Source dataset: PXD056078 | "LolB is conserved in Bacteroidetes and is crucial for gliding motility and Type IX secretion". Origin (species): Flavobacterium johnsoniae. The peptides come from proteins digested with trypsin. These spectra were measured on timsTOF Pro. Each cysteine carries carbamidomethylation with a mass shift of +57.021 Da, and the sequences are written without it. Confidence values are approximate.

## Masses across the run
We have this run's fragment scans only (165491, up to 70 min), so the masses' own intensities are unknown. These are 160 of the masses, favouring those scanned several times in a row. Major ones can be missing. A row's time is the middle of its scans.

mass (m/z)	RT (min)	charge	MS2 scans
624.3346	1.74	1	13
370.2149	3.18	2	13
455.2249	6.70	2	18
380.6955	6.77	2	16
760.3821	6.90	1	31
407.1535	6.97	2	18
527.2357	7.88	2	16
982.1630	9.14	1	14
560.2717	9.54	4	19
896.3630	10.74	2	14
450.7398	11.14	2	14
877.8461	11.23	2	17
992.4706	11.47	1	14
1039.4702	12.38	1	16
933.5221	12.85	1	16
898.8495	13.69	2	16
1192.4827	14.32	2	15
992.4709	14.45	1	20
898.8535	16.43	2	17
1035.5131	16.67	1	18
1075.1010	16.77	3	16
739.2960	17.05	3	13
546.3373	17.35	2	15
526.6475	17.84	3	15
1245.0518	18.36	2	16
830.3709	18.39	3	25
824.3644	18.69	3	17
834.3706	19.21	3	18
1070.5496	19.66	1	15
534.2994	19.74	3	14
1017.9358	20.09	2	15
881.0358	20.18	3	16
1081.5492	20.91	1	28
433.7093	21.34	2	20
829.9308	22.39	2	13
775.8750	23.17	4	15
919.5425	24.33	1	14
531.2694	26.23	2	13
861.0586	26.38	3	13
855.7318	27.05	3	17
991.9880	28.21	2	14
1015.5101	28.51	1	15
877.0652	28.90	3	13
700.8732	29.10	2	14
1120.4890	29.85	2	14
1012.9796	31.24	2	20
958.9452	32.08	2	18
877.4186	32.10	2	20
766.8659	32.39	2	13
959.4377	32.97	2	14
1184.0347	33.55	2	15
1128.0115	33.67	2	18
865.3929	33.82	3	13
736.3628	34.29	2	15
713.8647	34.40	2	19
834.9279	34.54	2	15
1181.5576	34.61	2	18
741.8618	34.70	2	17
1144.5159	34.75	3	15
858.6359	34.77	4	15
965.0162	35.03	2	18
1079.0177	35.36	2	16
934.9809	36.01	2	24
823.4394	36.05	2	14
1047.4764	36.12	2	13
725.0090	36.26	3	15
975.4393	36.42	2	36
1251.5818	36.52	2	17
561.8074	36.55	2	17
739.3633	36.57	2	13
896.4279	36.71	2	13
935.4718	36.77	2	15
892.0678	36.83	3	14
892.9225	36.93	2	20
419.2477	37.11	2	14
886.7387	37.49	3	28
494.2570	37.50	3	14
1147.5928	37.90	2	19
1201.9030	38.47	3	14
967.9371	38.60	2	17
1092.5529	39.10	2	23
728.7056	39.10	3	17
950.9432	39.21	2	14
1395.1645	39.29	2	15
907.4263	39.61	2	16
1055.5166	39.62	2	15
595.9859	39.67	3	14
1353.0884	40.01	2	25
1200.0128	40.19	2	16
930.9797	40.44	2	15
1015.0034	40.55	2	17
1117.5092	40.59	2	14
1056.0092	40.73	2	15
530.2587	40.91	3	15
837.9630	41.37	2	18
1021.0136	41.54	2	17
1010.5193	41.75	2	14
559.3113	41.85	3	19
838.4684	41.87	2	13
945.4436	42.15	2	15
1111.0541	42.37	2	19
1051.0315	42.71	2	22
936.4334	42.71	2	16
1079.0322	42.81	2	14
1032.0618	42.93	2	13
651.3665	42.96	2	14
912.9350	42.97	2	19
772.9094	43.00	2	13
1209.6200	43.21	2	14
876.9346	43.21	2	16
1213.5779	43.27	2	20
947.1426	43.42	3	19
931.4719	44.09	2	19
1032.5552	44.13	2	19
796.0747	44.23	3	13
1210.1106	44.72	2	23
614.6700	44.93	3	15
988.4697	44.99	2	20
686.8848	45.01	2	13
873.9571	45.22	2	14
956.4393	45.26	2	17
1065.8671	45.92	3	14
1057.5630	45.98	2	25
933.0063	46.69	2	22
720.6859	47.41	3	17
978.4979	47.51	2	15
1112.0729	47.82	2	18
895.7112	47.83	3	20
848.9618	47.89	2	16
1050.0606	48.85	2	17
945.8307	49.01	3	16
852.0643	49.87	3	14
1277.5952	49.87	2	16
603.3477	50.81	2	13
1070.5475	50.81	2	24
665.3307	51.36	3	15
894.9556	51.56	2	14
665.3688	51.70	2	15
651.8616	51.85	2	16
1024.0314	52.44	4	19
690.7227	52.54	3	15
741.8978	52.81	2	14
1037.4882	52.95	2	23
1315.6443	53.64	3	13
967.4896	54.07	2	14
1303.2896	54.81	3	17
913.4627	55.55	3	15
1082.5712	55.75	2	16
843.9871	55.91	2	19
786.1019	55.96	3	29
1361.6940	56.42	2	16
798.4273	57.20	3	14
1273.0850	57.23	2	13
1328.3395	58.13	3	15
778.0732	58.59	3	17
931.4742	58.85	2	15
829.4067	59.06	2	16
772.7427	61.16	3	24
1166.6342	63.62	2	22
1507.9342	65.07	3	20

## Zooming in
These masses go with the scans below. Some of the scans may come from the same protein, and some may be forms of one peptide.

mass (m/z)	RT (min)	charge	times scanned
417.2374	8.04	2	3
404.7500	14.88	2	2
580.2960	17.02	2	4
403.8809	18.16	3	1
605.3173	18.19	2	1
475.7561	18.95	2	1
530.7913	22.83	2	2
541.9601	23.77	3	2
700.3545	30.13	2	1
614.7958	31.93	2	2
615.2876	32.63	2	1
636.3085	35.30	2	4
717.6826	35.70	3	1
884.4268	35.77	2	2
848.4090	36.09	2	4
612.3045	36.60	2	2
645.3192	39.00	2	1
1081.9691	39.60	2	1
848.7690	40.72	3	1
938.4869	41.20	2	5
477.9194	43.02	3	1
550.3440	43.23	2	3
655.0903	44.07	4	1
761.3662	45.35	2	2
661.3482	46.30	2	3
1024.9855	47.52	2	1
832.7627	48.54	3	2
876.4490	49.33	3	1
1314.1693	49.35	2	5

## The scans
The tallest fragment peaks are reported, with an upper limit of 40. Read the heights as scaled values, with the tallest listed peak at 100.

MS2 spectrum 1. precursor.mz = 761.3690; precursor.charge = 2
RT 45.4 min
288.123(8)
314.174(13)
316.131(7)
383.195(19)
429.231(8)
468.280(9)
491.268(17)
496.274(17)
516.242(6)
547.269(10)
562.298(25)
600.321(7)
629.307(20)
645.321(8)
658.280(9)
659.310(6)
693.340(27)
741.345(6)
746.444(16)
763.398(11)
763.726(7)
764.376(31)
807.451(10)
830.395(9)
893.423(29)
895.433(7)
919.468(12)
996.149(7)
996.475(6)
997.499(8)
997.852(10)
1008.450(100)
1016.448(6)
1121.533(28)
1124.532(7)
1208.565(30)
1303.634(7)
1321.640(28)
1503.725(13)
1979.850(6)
Proposed peptide: AELSLDEAMASAWK (secure)
From: UDP-glucose 4-epimerase (Fjoh_1728, A5FJ52)
Explained peaks:
b3 314.174
b4-H2O 383.195
y4 491.268
b5-H2O 496.274
y5 562.298
b6 629.307
y6 693.340
y7 764.376
y8 893.423
y9 1008.450
y10 1121.533
y11 1208.565
y12-H2O 1303.634
y12 1321.640

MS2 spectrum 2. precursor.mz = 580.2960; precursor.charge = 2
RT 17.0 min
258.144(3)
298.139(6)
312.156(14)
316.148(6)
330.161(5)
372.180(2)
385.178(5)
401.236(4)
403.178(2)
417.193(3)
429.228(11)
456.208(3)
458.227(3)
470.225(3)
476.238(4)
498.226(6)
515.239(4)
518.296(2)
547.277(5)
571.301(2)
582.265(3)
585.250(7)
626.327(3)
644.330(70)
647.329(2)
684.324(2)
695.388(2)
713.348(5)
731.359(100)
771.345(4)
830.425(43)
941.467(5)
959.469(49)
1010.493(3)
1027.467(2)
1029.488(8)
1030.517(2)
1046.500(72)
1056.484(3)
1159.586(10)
Proposed peptide: ISEVSPAEAEK (secure)
From: Starch-binding associating with outer membrane (SAMN05444388_10230, A0A1M5IBU1)
Explained peaks:
y2-H2O 258.144
internal PAE 298.139
b3-H2O 312.156
internal SEV 316.148
b3 330.161
b4 429.228
y4-H2O 458.227
y4 476.238
y10-NH3^2 515.239
y5 547.277
precursor-H2O^2 571.301
y6 644.330
y7-H2O 713.348
y7 731.359
y8 830.425
y9-H2O 941.467
y9 959.469
y10-NH3 1029.488
y10 1046.500
precursor 1159.586

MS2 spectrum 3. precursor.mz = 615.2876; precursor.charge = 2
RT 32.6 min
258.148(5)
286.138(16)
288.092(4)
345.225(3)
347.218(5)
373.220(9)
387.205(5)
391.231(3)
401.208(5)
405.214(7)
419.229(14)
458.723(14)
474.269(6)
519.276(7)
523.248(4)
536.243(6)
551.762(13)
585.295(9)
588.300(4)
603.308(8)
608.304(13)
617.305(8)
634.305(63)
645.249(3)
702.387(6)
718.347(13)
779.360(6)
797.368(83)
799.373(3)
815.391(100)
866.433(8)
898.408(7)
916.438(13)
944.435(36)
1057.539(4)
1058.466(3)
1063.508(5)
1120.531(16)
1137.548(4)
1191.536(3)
Proposed peptide: GDLFYN[+0.9840]GDISK (secure)
From: Starch-binding associating with outer membrane (SAMN05444388_10230, A0A1M5IBU1)
Explained peaks:
a3 258.148
b3 286.138
y5 519.276
y6 634.305
y7-H2O 779.360
y7 797.368
y8 944.435

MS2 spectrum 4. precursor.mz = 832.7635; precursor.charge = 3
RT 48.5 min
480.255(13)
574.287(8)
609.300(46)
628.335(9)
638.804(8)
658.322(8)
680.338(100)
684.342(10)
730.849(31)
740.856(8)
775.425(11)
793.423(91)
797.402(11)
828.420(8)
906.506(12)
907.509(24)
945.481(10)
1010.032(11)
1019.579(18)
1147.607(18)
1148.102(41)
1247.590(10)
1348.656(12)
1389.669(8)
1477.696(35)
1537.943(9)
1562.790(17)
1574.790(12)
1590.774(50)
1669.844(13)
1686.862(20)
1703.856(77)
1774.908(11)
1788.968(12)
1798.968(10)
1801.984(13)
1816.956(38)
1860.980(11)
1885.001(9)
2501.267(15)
Proposed peptide: TTPFLHVSYSESQLLLAEAAYR (probable)
From: Starch-binding associating with outer membrane (SAMN05444388_10230, A0A1M5IBU1)
Explained peaks:
y4 480.255
y5 609.300
y6 680.338
b13-NH3^2 730.849
y7-H2O 775.425
y7 793.423
y8 906.506
y9 1019.579
y20^2 1147.607
y20^2 13C 1148.102
b13 1477.696
a14 1562.790
b14 1590.774
b15-NH3 1686.862
b15 1703.856
b16-H2O 1798.968
b16 1816.956

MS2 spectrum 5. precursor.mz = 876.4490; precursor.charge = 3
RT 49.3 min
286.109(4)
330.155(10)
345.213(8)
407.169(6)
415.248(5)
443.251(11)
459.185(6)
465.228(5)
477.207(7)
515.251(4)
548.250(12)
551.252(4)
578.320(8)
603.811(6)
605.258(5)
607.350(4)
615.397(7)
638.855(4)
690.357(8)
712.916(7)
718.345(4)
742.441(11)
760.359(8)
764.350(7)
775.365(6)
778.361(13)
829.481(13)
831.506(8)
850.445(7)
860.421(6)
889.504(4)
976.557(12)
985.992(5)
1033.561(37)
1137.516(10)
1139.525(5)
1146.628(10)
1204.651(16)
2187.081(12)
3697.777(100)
Proposed peptide: LTDIYGDVPYSEAGLGFSQGIVTPK (probable)
From: Starch-binding associating with outer membrane (SAMN05444388_10230, A0A1M5IBU1)
Explained peaks:
y3 345.213
y8^2 415.248
b4 443.251
internal PYSEAG 605.258
y7 742.441
b7-H2O 760.359
b7 778.361
y8 829.481
y9 976.557
y10 1033.561

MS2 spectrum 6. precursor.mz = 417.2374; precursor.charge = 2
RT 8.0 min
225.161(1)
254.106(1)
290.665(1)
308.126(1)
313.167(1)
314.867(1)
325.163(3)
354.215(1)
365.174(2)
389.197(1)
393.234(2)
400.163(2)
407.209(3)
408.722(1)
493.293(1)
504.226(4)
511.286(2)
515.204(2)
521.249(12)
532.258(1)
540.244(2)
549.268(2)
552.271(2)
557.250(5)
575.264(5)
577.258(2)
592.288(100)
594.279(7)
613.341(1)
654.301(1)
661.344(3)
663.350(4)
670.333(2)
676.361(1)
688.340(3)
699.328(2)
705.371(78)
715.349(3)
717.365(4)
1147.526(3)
Proposed peptide: KLANTMR (secure)
From: Starch-binding associating with outer membrane (SAMN05444388_10230, A0A1M5IBU1)
Explained peaks:
b2-NH3 225.161
y3-H2O 389.197
y3 407.209
precursor-NH3^2 408.722
y4-NH3 504.226
b5-NH3 511.286
y4 521.249
y5-NH3 575.264
y5 592.288
y6-NH3 688.340
y6 705.371

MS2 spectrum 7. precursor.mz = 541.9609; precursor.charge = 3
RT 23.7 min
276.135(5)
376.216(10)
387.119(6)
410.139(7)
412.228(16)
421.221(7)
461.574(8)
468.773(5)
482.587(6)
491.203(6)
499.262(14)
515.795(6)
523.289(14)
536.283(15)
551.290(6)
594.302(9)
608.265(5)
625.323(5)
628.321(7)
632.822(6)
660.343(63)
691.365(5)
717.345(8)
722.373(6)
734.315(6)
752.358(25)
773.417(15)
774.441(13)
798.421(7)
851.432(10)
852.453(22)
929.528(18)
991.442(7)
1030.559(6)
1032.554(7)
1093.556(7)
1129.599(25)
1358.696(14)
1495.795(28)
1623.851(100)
Proposed peptide: KHNDVTGVIHFAASK (secure)
From: UDP-glucose 4-epimerase (Fjoh_1728, A5FJ52)
Explained peaks:
y4 376.216
y10^2 515.795
y5 523.289
precursor-NH3^3 536.283
b10^2 551.290
b5 594.302
y6 660.343
b7 752.358
y7 773.417
b8 851.432
y9 929.528
y10 1030.559
y13 1358.696
y14 1495.795
precursor 1623.851

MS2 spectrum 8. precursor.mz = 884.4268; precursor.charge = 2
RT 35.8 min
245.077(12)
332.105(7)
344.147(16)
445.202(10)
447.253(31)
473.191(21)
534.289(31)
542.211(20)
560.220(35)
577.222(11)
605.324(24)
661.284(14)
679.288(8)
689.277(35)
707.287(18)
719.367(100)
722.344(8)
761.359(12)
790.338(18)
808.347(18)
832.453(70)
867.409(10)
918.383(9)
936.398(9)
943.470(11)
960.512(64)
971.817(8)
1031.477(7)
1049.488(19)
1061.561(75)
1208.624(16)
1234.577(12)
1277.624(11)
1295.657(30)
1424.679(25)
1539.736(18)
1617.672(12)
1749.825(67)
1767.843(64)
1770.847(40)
Proposed peptide: DLDESFTQLNASGGSVK (secure)
From: Starch-binding associating with outer membrane (SAMN05444388_10230, A0A1M5IBU1)
Explained peaks:
internal DE 245.077
b3 344.147
y5 447.253
b4 473.191
y6 534.289
b5-H2O 542.211
b5 560.220
y7 605.324
b6-H2O 689.277
b6 707.287
y8 719.367
y15-H2O^2 761.359
b7-H2O 790.338
b7 808.347
y9 832.453
b8-H2O 918.383
b8 936.398
y10-NH3 943.470
y10 960.512
b9-H2O 1031.477
b9 1049.488
y11 1061.561
y12 1208.624
b11 1234.577
y13-H2O 1277.624
y13 1295.657
y14 1424.679
y15 1539.736
precursor 1767.843

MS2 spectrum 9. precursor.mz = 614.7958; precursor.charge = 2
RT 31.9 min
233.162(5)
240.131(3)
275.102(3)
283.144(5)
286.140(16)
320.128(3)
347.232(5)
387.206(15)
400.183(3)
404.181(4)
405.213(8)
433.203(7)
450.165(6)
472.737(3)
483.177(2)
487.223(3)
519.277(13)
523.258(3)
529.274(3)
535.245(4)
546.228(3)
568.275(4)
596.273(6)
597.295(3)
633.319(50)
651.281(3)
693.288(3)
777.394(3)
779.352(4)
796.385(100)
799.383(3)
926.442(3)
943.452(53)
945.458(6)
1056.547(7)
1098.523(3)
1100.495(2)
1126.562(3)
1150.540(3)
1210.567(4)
Against scan 3, this peptide measures about 0.98 Da lighter. Recurring here: scan 3's b3 and y5. Moved by the same mass: scan 3's y6 to 633.319, y7 to 796.385, y8 to 943.452.
Proposed peptide: GDLFYNGDISK (secure)
From: Starch-binding associating with outer membrane (SAMN05444388_10230, A0A1M5IBU1)
Explained peaks:
b3 286.140
y3 347.232
internal NGDI 400.183
a4 405.213
b4 433.203
internal YNGD 450.165
y5 519.277
a5 568.275
b5 596.273
y6 633.319
b6-NH3 693.288
y7-NH3 779.352
y7 796.385
y8 943.452
y9 1056.547

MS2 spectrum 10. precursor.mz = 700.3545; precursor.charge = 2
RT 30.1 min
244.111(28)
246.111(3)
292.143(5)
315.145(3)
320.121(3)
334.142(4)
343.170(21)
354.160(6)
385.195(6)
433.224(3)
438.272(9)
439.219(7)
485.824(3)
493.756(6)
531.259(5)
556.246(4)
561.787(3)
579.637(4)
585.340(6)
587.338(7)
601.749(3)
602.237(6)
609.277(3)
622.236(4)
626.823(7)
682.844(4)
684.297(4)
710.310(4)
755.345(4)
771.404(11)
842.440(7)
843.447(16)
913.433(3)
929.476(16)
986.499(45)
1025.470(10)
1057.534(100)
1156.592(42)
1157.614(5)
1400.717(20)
Proposed peptide: GWVAGSAADFYKK (secure)
From: Starch-binding associating with outer membrane (SAMN05444388_10230, A0A1M5IBU1)
Explained peaks:
b2 244.111
internal ADF 334.142
b3 343.170
y3 438.272
y9^2 493.756
y4 585.340
y6 771.404
y7 842.440
y8 929.476
y9 986.499
y10 1057.534
y11 1156.592

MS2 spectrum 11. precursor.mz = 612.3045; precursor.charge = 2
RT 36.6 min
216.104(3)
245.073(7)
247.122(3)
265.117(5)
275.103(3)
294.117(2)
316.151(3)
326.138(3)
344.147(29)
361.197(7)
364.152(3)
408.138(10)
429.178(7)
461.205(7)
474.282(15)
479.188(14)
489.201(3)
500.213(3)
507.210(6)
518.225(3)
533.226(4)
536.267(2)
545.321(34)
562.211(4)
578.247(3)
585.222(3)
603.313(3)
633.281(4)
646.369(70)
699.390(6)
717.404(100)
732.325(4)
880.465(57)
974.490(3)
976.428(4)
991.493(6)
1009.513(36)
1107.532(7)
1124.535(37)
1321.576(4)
Proposed peptide: VDEYATALWR (secure)
From: Starch-binding associating with outer membrane (SAMN05444388_10230, A0A1M5IBU1)
Explained peaks:
a3 316.151
b3-H2O 326.138
b3 344.147
y2 361.197
internal EYA 364.152
internal DEY 408.138
y3 474.282
b4-H2O 489.201
b4 507.210
y4 545.321
b5 578.247
precursor-H2O^2 603.313
y5 646.369
y6-H2O 699.390
y6 717.404
b7-H2O 732.325
y7 880.465
y8-H2O 991.493
y8 1009.513
y9-NH3 1107.532
y9 1124.535

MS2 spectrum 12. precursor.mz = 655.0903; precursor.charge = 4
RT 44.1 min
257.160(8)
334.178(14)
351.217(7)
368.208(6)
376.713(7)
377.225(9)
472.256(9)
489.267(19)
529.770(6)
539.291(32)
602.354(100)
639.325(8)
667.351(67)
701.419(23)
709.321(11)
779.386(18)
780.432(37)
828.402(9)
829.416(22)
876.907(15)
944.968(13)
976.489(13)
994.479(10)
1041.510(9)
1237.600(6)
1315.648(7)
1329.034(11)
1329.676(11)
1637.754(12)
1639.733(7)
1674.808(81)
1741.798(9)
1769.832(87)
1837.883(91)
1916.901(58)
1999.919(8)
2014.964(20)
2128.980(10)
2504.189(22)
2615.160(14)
Proposed peptide: LGRPDQLYDMVHTENFVLVDQK (probable)
From: Protein SCO1/2 (SAMN05444388_108137, A0A1M5RG84)
Explained peaks:
y2-H2O 257.160
b6^2 334.178
y6^2 351.217
b8^2 472.256
y4 489.267
b9^2 529.770
b5 539.291
y5 602.354
b6 667.351
y6 701.419
b7 780.432
b14^2 828.402
b15-NH3^2 876.907
b9-NH3 1041.510
y11 1329.676
b14-H2O 1637.754
y14 1674.808
b15 1769.832
y15 1837.883
b16 1916.901
y21 2504.189

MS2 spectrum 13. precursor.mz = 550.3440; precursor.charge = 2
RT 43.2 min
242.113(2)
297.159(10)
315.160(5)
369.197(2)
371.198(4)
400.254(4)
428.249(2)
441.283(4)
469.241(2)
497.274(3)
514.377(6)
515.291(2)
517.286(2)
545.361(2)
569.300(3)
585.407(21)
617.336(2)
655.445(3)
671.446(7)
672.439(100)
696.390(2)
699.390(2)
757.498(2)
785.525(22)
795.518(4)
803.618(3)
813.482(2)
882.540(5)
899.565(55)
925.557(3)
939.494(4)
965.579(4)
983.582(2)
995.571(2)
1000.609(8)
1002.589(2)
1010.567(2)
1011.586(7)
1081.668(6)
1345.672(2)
Proposed peptide: VTNISAILLR (secure)
From: UDP-glucose 4-epimerase (Fjoh_1728, A5FJ52)
Explained peaks:
b3-H2O 297.159
b3 315.160
a4 400.254
b4 428.249
y8-H2O^2 441.283
b5-H2O 497.274
y4 514.377
b5 515.291
b6-NH3 569.300
y5 585.407
y6 672.439
b7 699.390
y7 785.525
y8-NH3 882.540
y8 899.565
b9 925.557
y9-NH3 983.582
y9 1000.609

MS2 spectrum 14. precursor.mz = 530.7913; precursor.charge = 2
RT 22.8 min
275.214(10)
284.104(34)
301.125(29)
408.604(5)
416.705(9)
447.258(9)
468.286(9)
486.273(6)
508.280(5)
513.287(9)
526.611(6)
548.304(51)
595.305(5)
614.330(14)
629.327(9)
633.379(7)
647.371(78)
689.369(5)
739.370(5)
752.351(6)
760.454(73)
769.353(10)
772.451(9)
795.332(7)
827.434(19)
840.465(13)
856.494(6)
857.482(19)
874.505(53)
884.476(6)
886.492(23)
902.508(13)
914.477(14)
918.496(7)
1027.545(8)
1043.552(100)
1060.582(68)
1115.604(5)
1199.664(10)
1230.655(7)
Proposed peptide: WNLVTGDKK (secure)
From: Protein SCO1/2 (SAMN05444388_108137, A0A1M5RG84)
Explained peaks:
b2-NH3 284.104
b2 301.125
y4 447.258
b4 513.287
y5 548.304
b5 614.330
y6 647.371
y7 760.454
b7-NH3 769.353
y8-H2O 856.494
y8-NH3 857.482
y8 874.505
b8 914.477
precursor 1060.582

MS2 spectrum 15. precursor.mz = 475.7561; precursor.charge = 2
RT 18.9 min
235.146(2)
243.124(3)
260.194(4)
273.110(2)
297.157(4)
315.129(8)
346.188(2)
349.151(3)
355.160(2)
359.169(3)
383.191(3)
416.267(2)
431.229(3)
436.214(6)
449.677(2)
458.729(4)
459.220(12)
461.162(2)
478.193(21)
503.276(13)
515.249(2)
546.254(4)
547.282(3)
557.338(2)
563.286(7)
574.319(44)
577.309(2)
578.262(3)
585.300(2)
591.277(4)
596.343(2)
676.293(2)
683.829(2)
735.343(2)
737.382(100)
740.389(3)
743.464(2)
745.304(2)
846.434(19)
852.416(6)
Proposed peptide: NVYANELK (uncertain)
From: Starch-binding associating with outer membrane (SAMN05444388_10230, A0A1M5IBU1), if the peptide is right
Explained peaks:
y2 260.194
internal ANE 315.129
internal YAN 349.151
b3-H2O 359.169
internal YANE 478.193
y4 503.276
y5 574.319
y6 737.382

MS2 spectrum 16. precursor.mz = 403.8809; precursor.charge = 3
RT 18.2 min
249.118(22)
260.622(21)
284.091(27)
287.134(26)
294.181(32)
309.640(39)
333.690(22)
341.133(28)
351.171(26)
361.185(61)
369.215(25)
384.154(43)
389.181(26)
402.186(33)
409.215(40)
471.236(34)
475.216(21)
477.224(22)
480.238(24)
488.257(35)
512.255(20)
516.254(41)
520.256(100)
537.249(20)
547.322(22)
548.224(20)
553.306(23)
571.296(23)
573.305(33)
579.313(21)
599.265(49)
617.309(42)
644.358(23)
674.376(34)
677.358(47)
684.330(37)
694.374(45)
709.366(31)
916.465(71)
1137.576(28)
Proposed peptide: SKYHTIADFK (secure)
From: Protein SCO1/2 (SAMN05444388_108137, A0A1M5RG84)
Explained peaks:
y2 294.181
b3-H2O 361.185
y3 409.215
y4 480.238
b4 516.254
b5 617.309
y6-NH3 677.358
y6 694.374
b8 916.465

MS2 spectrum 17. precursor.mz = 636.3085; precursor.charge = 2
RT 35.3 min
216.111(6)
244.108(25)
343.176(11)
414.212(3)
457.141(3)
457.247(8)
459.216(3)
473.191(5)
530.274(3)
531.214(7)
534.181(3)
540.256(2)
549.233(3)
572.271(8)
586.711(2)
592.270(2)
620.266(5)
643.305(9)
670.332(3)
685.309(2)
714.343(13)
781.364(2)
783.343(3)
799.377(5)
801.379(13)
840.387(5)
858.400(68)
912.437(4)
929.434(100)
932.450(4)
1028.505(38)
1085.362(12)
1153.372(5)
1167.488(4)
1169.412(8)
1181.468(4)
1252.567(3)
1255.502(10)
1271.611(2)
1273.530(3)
Relative to scan 10, this peptide measures about 128.09 Da lighter. The peaks in common include scan 10's b2 and b3. Shifted by that mass: scan 10's y4 to 457.247 (y3 here), y6 to 643.305 (y5 here), y7 to 714.343 (y6 here), y8 to 801.379 (y7 here), y9 to 858.400 (y8 here).
Proposed peptide: GWVAGSAADFYK (secure)
From: Starch-binding associating with outer membrane (SAMN05444388_10230, A0A1M5IBU1)
Explained peaks:
a2 216.111
b2 244.108
b3 343.176
b4 414.212
y3 457.247
b6-H2O 540.256
y4 572.271
y5 643.305
y6 714.343
y7 801.379
y8-H2O 840.387
y8 858.400
y9 929.434
y10 1028.505
precursor 1271.611

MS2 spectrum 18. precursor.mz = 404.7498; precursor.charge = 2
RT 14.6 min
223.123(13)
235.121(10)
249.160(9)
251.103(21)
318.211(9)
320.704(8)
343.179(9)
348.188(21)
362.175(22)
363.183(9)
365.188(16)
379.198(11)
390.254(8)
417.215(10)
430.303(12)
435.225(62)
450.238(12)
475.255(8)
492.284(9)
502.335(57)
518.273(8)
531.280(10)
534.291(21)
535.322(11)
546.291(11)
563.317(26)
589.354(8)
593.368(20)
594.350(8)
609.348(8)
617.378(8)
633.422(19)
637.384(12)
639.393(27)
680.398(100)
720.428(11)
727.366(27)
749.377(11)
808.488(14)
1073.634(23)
Proposed peptide: KSYLAVK (probable)
From: Protein SCO1/2 (SAMN05444388_108137, A0A1M5RG84)
Explained peaks:
b3-NH3 362.175
b3 379.198
y4 430.303
internal SYLA 435.225
b4-NH3 475.255
b4 492.284
a5 535.322
b5-NH3 546.291
b5 563.317
y5 593.368
y6 680.398
precursor 808.488

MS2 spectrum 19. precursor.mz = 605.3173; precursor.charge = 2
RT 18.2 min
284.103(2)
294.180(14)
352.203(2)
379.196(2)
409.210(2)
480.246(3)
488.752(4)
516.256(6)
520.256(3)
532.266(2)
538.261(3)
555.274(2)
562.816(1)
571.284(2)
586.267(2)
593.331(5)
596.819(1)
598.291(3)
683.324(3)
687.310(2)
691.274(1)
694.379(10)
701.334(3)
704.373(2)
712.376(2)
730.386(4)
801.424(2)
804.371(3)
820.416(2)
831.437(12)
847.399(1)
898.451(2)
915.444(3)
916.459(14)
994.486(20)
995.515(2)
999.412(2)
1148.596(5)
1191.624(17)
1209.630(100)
Same neutral mass as scan 16, in a different charge state and at about the same time. Shared peaks include scan 16's b4, b8, y2, y3, y4 and y6.
Proposed peptide: SKYHTIADFK (secure)
From: Protein SCO1/2 (SAMN05444388_108137, A0A1M5RG84)
Explained peaks:
y2 294.180
b3 379.196
y3 409.210
y4 480.246
y8-H2O^2 488.752
b4 516.256
b9^2 532.266
y5 593.331
y6 694.379
b6-H2O 712.376
b6 730.386
b7 801.424
y7 831.437
b8-H2O 898.451
b8 916.459
y8 994.486
precursor 1209.630

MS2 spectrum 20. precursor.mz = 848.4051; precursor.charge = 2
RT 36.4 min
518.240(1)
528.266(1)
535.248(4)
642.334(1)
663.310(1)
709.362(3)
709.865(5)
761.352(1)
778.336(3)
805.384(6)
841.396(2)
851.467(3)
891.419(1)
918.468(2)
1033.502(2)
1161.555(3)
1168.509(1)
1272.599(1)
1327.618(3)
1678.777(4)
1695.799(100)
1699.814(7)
Proposed peptide: YDKQQDIYNSFFK (secure)
From: Starch-binding associating with outer membrane (SAMN05444388_10230, A0A1M5IBU1)
Explained peaks:
b4 535.248
y5 642.334
b5 663.310
y11^2 709.362
y11^2 13C 709.865
b6 778.336
y6 805.384
b7 891.419
y7 918.468
y8 1033.502
y9 1161.555
b9 1168.509
y10-NH3 1272.599
precursor 1695.799

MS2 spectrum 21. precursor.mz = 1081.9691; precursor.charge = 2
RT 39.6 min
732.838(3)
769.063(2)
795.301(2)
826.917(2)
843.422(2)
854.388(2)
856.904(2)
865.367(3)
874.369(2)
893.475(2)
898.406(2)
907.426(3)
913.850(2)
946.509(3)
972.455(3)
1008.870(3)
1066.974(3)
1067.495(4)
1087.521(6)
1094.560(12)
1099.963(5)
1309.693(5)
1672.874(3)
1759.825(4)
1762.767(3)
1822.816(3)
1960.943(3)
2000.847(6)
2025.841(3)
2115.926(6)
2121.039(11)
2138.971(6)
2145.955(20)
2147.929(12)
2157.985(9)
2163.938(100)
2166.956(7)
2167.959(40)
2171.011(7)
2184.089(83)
Proposed peptide: unassigned

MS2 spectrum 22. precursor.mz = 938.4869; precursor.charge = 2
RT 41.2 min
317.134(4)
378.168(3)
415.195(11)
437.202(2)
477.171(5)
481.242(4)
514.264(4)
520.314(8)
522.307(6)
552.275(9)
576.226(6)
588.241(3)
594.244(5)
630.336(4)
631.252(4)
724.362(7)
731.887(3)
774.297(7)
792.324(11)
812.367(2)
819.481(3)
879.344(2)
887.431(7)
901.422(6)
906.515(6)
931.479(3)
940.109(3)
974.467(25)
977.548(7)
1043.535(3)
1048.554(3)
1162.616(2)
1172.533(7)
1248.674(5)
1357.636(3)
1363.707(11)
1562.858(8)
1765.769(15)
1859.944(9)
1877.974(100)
Proposed peptide: WEVVGGSNAASGIQPYLK (uncertain)
From: Starch-binding associating with outer membrane (SAMN05444388_10230, A0A1M5IBU1), if the peptide is right
Explained peaks:
b3 415.195
b4 514.264
y4 520.314
b8-NH3 812.367
y12 1248.674

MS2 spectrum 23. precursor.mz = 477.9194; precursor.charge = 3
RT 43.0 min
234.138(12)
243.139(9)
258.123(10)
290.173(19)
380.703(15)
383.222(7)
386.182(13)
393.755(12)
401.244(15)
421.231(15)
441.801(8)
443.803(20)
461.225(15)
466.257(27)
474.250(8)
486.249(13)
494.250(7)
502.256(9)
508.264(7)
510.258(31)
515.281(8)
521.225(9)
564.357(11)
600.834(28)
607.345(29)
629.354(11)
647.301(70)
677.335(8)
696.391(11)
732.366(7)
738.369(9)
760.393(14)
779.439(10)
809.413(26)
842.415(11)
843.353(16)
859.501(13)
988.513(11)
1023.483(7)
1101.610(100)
Proposed peptide: GSSVLEVIHSFEK (probable)
From: UDP-glucose 4-epimerase (Fjoh_1728, A5FJ52)
Explained peaks:
y6^2 380.703
y7-H2O^2 421.231
y8-NH3^2 486.249
y4 510.258
y10^2 600.834
y6 760.393
y8 988.513
y9 1101.610

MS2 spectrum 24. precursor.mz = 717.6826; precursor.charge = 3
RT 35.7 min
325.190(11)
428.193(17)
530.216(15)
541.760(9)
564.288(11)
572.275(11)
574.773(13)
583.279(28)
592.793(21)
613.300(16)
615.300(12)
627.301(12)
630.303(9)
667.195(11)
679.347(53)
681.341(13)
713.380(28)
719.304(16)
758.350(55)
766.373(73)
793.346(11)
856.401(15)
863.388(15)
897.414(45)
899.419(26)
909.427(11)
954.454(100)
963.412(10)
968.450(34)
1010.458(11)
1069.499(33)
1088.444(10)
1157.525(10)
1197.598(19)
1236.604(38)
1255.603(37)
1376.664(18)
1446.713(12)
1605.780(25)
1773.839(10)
Proposed peptide: MPITEDAPVQTAMSPYGNTK (probable)
From: UDP-glucose 4-epimerase (Fjoh_1728, A5FJ52)
Explained peaks:
internal PVQ 325.190
b5 572.275
internal PITEDA 627.301
y6 679.347
y7 766.373
y8 897.414
b9 954.454
y9 968.450
y10 1069.499
b12-H2O 1236.604
y13-NH3 1376.664
y14-H2O 1446.713

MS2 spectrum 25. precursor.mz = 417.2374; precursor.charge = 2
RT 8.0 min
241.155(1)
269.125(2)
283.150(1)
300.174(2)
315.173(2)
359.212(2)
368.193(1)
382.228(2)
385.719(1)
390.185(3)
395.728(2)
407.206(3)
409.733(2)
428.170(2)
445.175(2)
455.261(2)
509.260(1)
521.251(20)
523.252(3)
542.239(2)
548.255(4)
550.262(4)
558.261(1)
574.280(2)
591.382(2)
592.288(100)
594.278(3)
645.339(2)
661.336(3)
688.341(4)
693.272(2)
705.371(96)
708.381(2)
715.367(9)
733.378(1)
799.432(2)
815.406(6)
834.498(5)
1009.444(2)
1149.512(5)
Same precursor as scan 6 and at about the same time. The peaks in common include that scan's y3, y4, y5 and y6.
Proposed peptide: KLANTMR (probable)
From: Starch-binding associating with outer membrane (SAMN05444388_10230, A0A1M5IBU1)
Explained peaks:
y3-NH3 390.185
y3 407.206
y4 521.251
y5-H2O 574.280
y5 592.288
y6-NH3 688.341
y6 705.371

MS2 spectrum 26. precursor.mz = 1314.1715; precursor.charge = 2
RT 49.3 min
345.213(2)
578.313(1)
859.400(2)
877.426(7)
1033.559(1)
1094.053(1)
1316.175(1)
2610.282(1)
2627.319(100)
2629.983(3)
Proposed peptide: LTDIYGDVPYSEAGLGFSQGIVTPK (uncertain)
From: Starch-binding associating with outer membrane (SAMN05444388_10230, A0A1M5IBU1), if the peptide is right
Explained peaks:
y3 345.213
b8 877.426
y10 1033.559
precursor 2627.319

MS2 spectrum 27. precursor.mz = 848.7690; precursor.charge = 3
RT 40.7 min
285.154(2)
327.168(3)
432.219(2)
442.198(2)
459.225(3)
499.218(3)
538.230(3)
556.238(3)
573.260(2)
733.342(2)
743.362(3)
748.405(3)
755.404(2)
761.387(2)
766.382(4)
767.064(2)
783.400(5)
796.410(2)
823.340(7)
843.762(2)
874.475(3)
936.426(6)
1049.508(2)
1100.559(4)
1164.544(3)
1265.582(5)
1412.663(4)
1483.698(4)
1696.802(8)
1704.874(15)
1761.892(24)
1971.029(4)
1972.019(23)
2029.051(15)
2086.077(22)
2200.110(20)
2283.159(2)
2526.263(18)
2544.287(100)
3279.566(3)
Proposed peptide: TGSVNGGPIGPGEELYEGVRPGVFR (probable)
From: Starch-binding associating with outer membrane (SAMN05444388_10230, A0A1M5IBU1)
Explained peaks:
b4-H2O 327.168
b5-NH3 442.198
b5 459.225
b6-NH3 499.218
b7-NH3 556.238
b7 573.260
a9 755.404
b9-NH3 766.382
y22^3 767.064
b9 783.400
y21^2 1100.559
b18-H2O 1696.802
y15 1704.874
y16 1761.892
y18 1972.019
y19 2029.051
y20 2086.077
y21 2200.110
precursor 2544.287
Probably co-isolated: NVAFTDILSDGSSENK/2 at m/z 848.90, with b3 285.154, b7 761.387, y8 823.340, y9 936.426, y10 1049.508, y11 1164.544, y12 1265.582, y13 1412.663, y14 1483.698

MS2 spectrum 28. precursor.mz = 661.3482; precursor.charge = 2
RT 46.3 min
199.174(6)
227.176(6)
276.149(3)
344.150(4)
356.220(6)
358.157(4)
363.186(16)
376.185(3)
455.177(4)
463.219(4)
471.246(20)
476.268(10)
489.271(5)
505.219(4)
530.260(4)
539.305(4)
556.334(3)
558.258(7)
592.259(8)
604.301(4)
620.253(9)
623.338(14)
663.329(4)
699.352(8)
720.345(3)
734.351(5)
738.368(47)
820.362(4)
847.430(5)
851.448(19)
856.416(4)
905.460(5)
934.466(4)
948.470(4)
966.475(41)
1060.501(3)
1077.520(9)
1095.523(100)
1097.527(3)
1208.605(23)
Proposed peptide: LLEDIDFLSKE (secure)
From: Protein SCO1/2 (SAMN05444388_108137, A0A1M5RG84)
Explained peaks:
b2 227.176
b3 356.220
y3 363.186
internal IDF 376.185
internal DFLS 463.219
b4 471.246
y4 476.268
internal IDFL 489.271
y5 623.338
b6 699.352
y6-H2O 720.345
y6 738.368
y7 851.448
y8-H2O 948.470
y8 966.475
y9-H2O 1077.520
y9 1095.523
y10 1208.605

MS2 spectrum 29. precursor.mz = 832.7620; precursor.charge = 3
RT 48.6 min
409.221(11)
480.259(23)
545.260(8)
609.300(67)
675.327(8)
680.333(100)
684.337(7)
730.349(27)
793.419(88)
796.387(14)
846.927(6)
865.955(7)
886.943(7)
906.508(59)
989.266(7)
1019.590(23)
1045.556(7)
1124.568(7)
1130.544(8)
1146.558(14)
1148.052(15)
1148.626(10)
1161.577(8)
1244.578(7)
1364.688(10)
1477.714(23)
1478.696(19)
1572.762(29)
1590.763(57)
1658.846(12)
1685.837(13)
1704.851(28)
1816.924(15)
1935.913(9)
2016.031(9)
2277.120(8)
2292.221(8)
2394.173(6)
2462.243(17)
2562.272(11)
Same precursor as scan 4 and at about the same time. The peaks in common include that scan's b14, b16, y4, y5, y6, y7, y8 and y9.
Proposed peptide: TTPFLHVSYSESQLLLAEAAYR (probable)
From: Starch-binding associating with outer membrane (SAMN05444388_10230, A0A1M5IBU1)
Explained peaks:
y3 409.221
y4 480.259
y5 609.300
b12^2 675.327
y6 680.333
b13-H2O^2 730.349
y7 793.419
y8 906.508
y9 1019.590
b21^2 1161.577
b11-H2O 1244.578
b13 1477.714
b14-H2O 1572.762
b14 1590.763
b15-H2O 1685.837
b16 1816.924
y20-NH3 2277.120

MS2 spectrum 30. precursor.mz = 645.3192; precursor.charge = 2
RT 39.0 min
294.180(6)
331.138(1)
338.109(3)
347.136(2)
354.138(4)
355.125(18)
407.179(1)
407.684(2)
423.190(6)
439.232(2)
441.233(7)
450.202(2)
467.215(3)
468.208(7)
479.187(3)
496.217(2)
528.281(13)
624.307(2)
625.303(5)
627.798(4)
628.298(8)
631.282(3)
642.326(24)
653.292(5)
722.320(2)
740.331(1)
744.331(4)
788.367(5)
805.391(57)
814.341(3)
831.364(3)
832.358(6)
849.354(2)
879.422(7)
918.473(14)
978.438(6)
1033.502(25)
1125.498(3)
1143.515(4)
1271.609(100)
Against scan 20, this peptide measures about 406.17 Da lighter. The peaks in common include scan 20's y5, y6, y7 and y8.
Proposed peptide: QQDIYNSFFK (probable)
From: Starch-binding associating with outer membrane (SAMN05444388_10230, A0A1M5IBU1)
Explained peaks:
y2 294.180
b3-H2O 354.138
b3-NH3 355.125
b4-NH3 468.208
internal NSFF 496.217
y4 528.281
y5-NH3 625.303
y5 642.326
b6-H2O 744.331
y6-NH3 788.367
y6 805.391
b7-H2O 831.364
b7-NH3 832.358
y7 918.473
b8-H2O 978.438
y8 1033.502
b9-H2O 1125.498
b9 1143.515

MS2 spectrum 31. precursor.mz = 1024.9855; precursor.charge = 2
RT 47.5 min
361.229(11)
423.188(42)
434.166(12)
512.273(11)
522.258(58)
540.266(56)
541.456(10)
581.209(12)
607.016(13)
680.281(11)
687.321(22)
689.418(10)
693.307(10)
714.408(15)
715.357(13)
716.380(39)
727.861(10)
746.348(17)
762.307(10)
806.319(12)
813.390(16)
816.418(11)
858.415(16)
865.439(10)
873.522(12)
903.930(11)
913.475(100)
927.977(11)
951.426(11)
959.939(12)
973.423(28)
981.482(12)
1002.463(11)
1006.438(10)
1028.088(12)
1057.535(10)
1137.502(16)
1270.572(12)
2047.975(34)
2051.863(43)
Proposed peptide: [-17.0265]-QELSVFGNDYPTPDGTAVR (probable)
From: UDP-glucose 4-epimerase (Fjoh_1728, A5FJ52)
Explained peaks:
b4-H2O 423.188
internal FGND 434.166
a5 512.273
b5-H2O 522.258
b5 540.266
y14-H2O^2 746.348
y8 816.418
y9 913.475
b9 973.423

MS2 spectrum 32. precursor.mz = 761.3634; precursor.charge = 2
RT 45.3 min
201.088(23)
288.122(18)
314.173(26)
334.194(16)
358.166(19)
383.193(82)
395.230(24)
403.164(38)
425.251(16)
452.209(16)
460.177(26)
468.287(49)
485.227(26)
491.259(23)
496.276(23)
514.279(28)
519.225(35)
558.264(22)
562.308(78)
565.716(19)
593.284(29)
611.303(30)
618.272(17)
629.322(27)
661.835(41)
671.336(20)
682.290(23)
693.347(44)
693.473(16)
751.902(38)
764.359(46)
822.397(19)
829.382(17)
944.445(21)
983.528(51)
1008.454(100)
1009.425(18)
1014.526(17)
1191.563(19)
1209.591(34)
The same precursor as scan 1 and at about the same time. Recurring here: that scan's b3, b6, y4, y5, y6 and y9.
Proposed peptide: AELSLDEAMASAWK (secure)
From: UDP-glucose 4-epimerase (Fjoh_1728, A5FJ52)
Explained peaks:
b2 201.088
b3 314.173
internal LDE 358.166
b4-H2O 383.193
internal EAMA 403.164
y4 491.259
b5-H2O 496.276
b5 514.279
y5 562.308
b6-H2O 611.303
b6 629.322
y6 693.347
b8 829.382
y9 1008.454
y11-NH3 1191.563

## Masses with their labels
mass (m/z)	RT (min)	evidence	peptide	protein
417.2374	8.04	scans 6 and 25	KLANTMR	Starch-binding associating with outer membrane (A0A1M5IBU1)
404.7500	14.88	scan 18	KSYLAVK	Protein SCO1/2 (A0A1M5RG84)
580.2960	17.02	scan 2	ISEVSPAEAEK	Starch-binding associating with outer membrane (A0A1M5IBU1)
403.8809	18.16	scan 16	SKYHTIADFK	Protein SCO1/2 (A0A1M5RG84)
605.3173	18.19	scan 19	SKYHTIADFK	Protein SCO1/2 (A0A1M5RG84)
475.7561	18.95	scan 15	NVYANELK (only a guess)	Starch-binding associating with outer membrane (A0A1M5IBU1), if the peptide is right
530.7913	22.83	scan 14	WNLVTGDKK	Protein SCO1/2 (A0A1M5RG84)
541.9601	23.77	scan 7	KHNDVTGVIHFAASK	UDP-glucose 4-epimerase (A5FJ52)
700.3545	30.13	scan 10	GWVAGSAADFYKK	Starch-binding associating with outer membrane (A0A1M5IBU1)
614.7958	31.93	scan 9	GDLFYNGDISK	Starch-binding associating with outer membrane (A0A1M5IBU1)
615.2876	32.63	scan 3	GDLFYN[+0.9840]GDISK	Starch-binding associating with outer membrane (A0A1M5IBU1)
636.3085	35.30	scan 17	GWVAGSAADFYK	Starch-binding associating with outer membrane (A0A1M5IBU1)
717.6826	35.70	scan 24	MPITEDAPVQTAMSPYGNTK	UDP-glucose 4-epimerase (A5FJ52)
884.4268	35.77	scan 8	DLDESFTQLNASGGSVK	Starch-binding associating with outer membrane (A0A1M5IBU1)
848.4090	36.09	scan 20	YDKQQDIYNSFFK	Starch-binding associating with outer membrane (A0A1M5IBU1)
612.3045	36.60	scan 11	VDEYATALWR	Starch-binding associating with outer membrane (A0A1M5IBU1)
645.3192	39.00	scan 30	QQDIYNSFFK	Starch-binding associating with outer membrane (A0A1M5IBU1)
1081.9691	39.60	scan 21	unassigned	-
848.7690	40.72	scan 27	TGSVNGGPIGPGEELYEGVRPGVFR	Starch-binding associating with outer membrane (A0A1M5IBU1)
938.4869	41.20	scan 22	WEVVGGSNAASGIQPYLK (uncertain)	Starch-binding associating with outer membrane (A0A1M5IBU1), if the peptide is right
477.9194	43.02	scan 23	GSSVLEVIHSFEK	UDP-glucose 4-epimerase (A5FJ52)
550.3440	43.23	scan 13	VTNISAILLR	UDP-glucose 4-epimerase (A5FJ52)
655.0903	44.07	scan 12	LGRPDQLYDMVHTENFVLVDQK	Protein SCO1/2 (A0A1M5RG84)
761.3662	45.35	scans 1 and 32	AELSLDEAMASAWK	UDP-glucose 4-epimerase (A5FJ52)
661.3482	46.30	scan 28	LLEDIDFLSKE	Protein SCO1/2 (A0A1M5RG84)
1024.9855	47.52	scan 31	[-17.0265]-QELSVFGNDYPTPDGTAVR	UDP-glucose 4-epimerase (A5FJ52)
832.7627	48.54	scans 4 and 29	TTPFLHVSYSESQLLLAEAAYR	Starch-binding associating with outer membrane (A0A1M5IBU1)
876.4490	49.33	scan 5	LTDIYGDVPYSEAGLGFSQGIVTPK	Starch-binding associating with outer membrane (A0A1M5IBU1)
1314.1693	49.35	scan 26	LTDIYGDVPYSEAGLGFSQGIVTPK (uncertain)	Starch-binding associating with outer membrane (A0A1M5IBU1), if the peptide is right

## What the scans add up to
- Scans 1, 7, 13, 23, 24, 31 and 32: 6 peptides of UDP-glucose 4-epimerase (Fjoh_1728, A5FJ52). These scans cover residues 71-85, 135-154, 167-176, 213-231, 269-281 and 317-330 of its 338 residues.
- Scans 2, 3, 4, 5, 6, 8, 9, 10, 11, 17, 20, 25, 27, 29 and 30: 12 peptides of Starch-binding associating with outer membrane (SAMN05444388_10230, A0A1M5IBU1). These scans cover residues 86-95, 136-201, 204-210, 217-227, 305-329 and 350-384 of its 505 residues. Scans 15, 22 and 26 may belong here too.
- Scans 12, 14, 16, 18, 19 and 28: 5 peptides of Protein SCO1/2 (SAMN05444388_108137, A0A1M5RG84). These scans cover residues 57-66, 149-157, 165-193 and 211-221 of its 221 residues.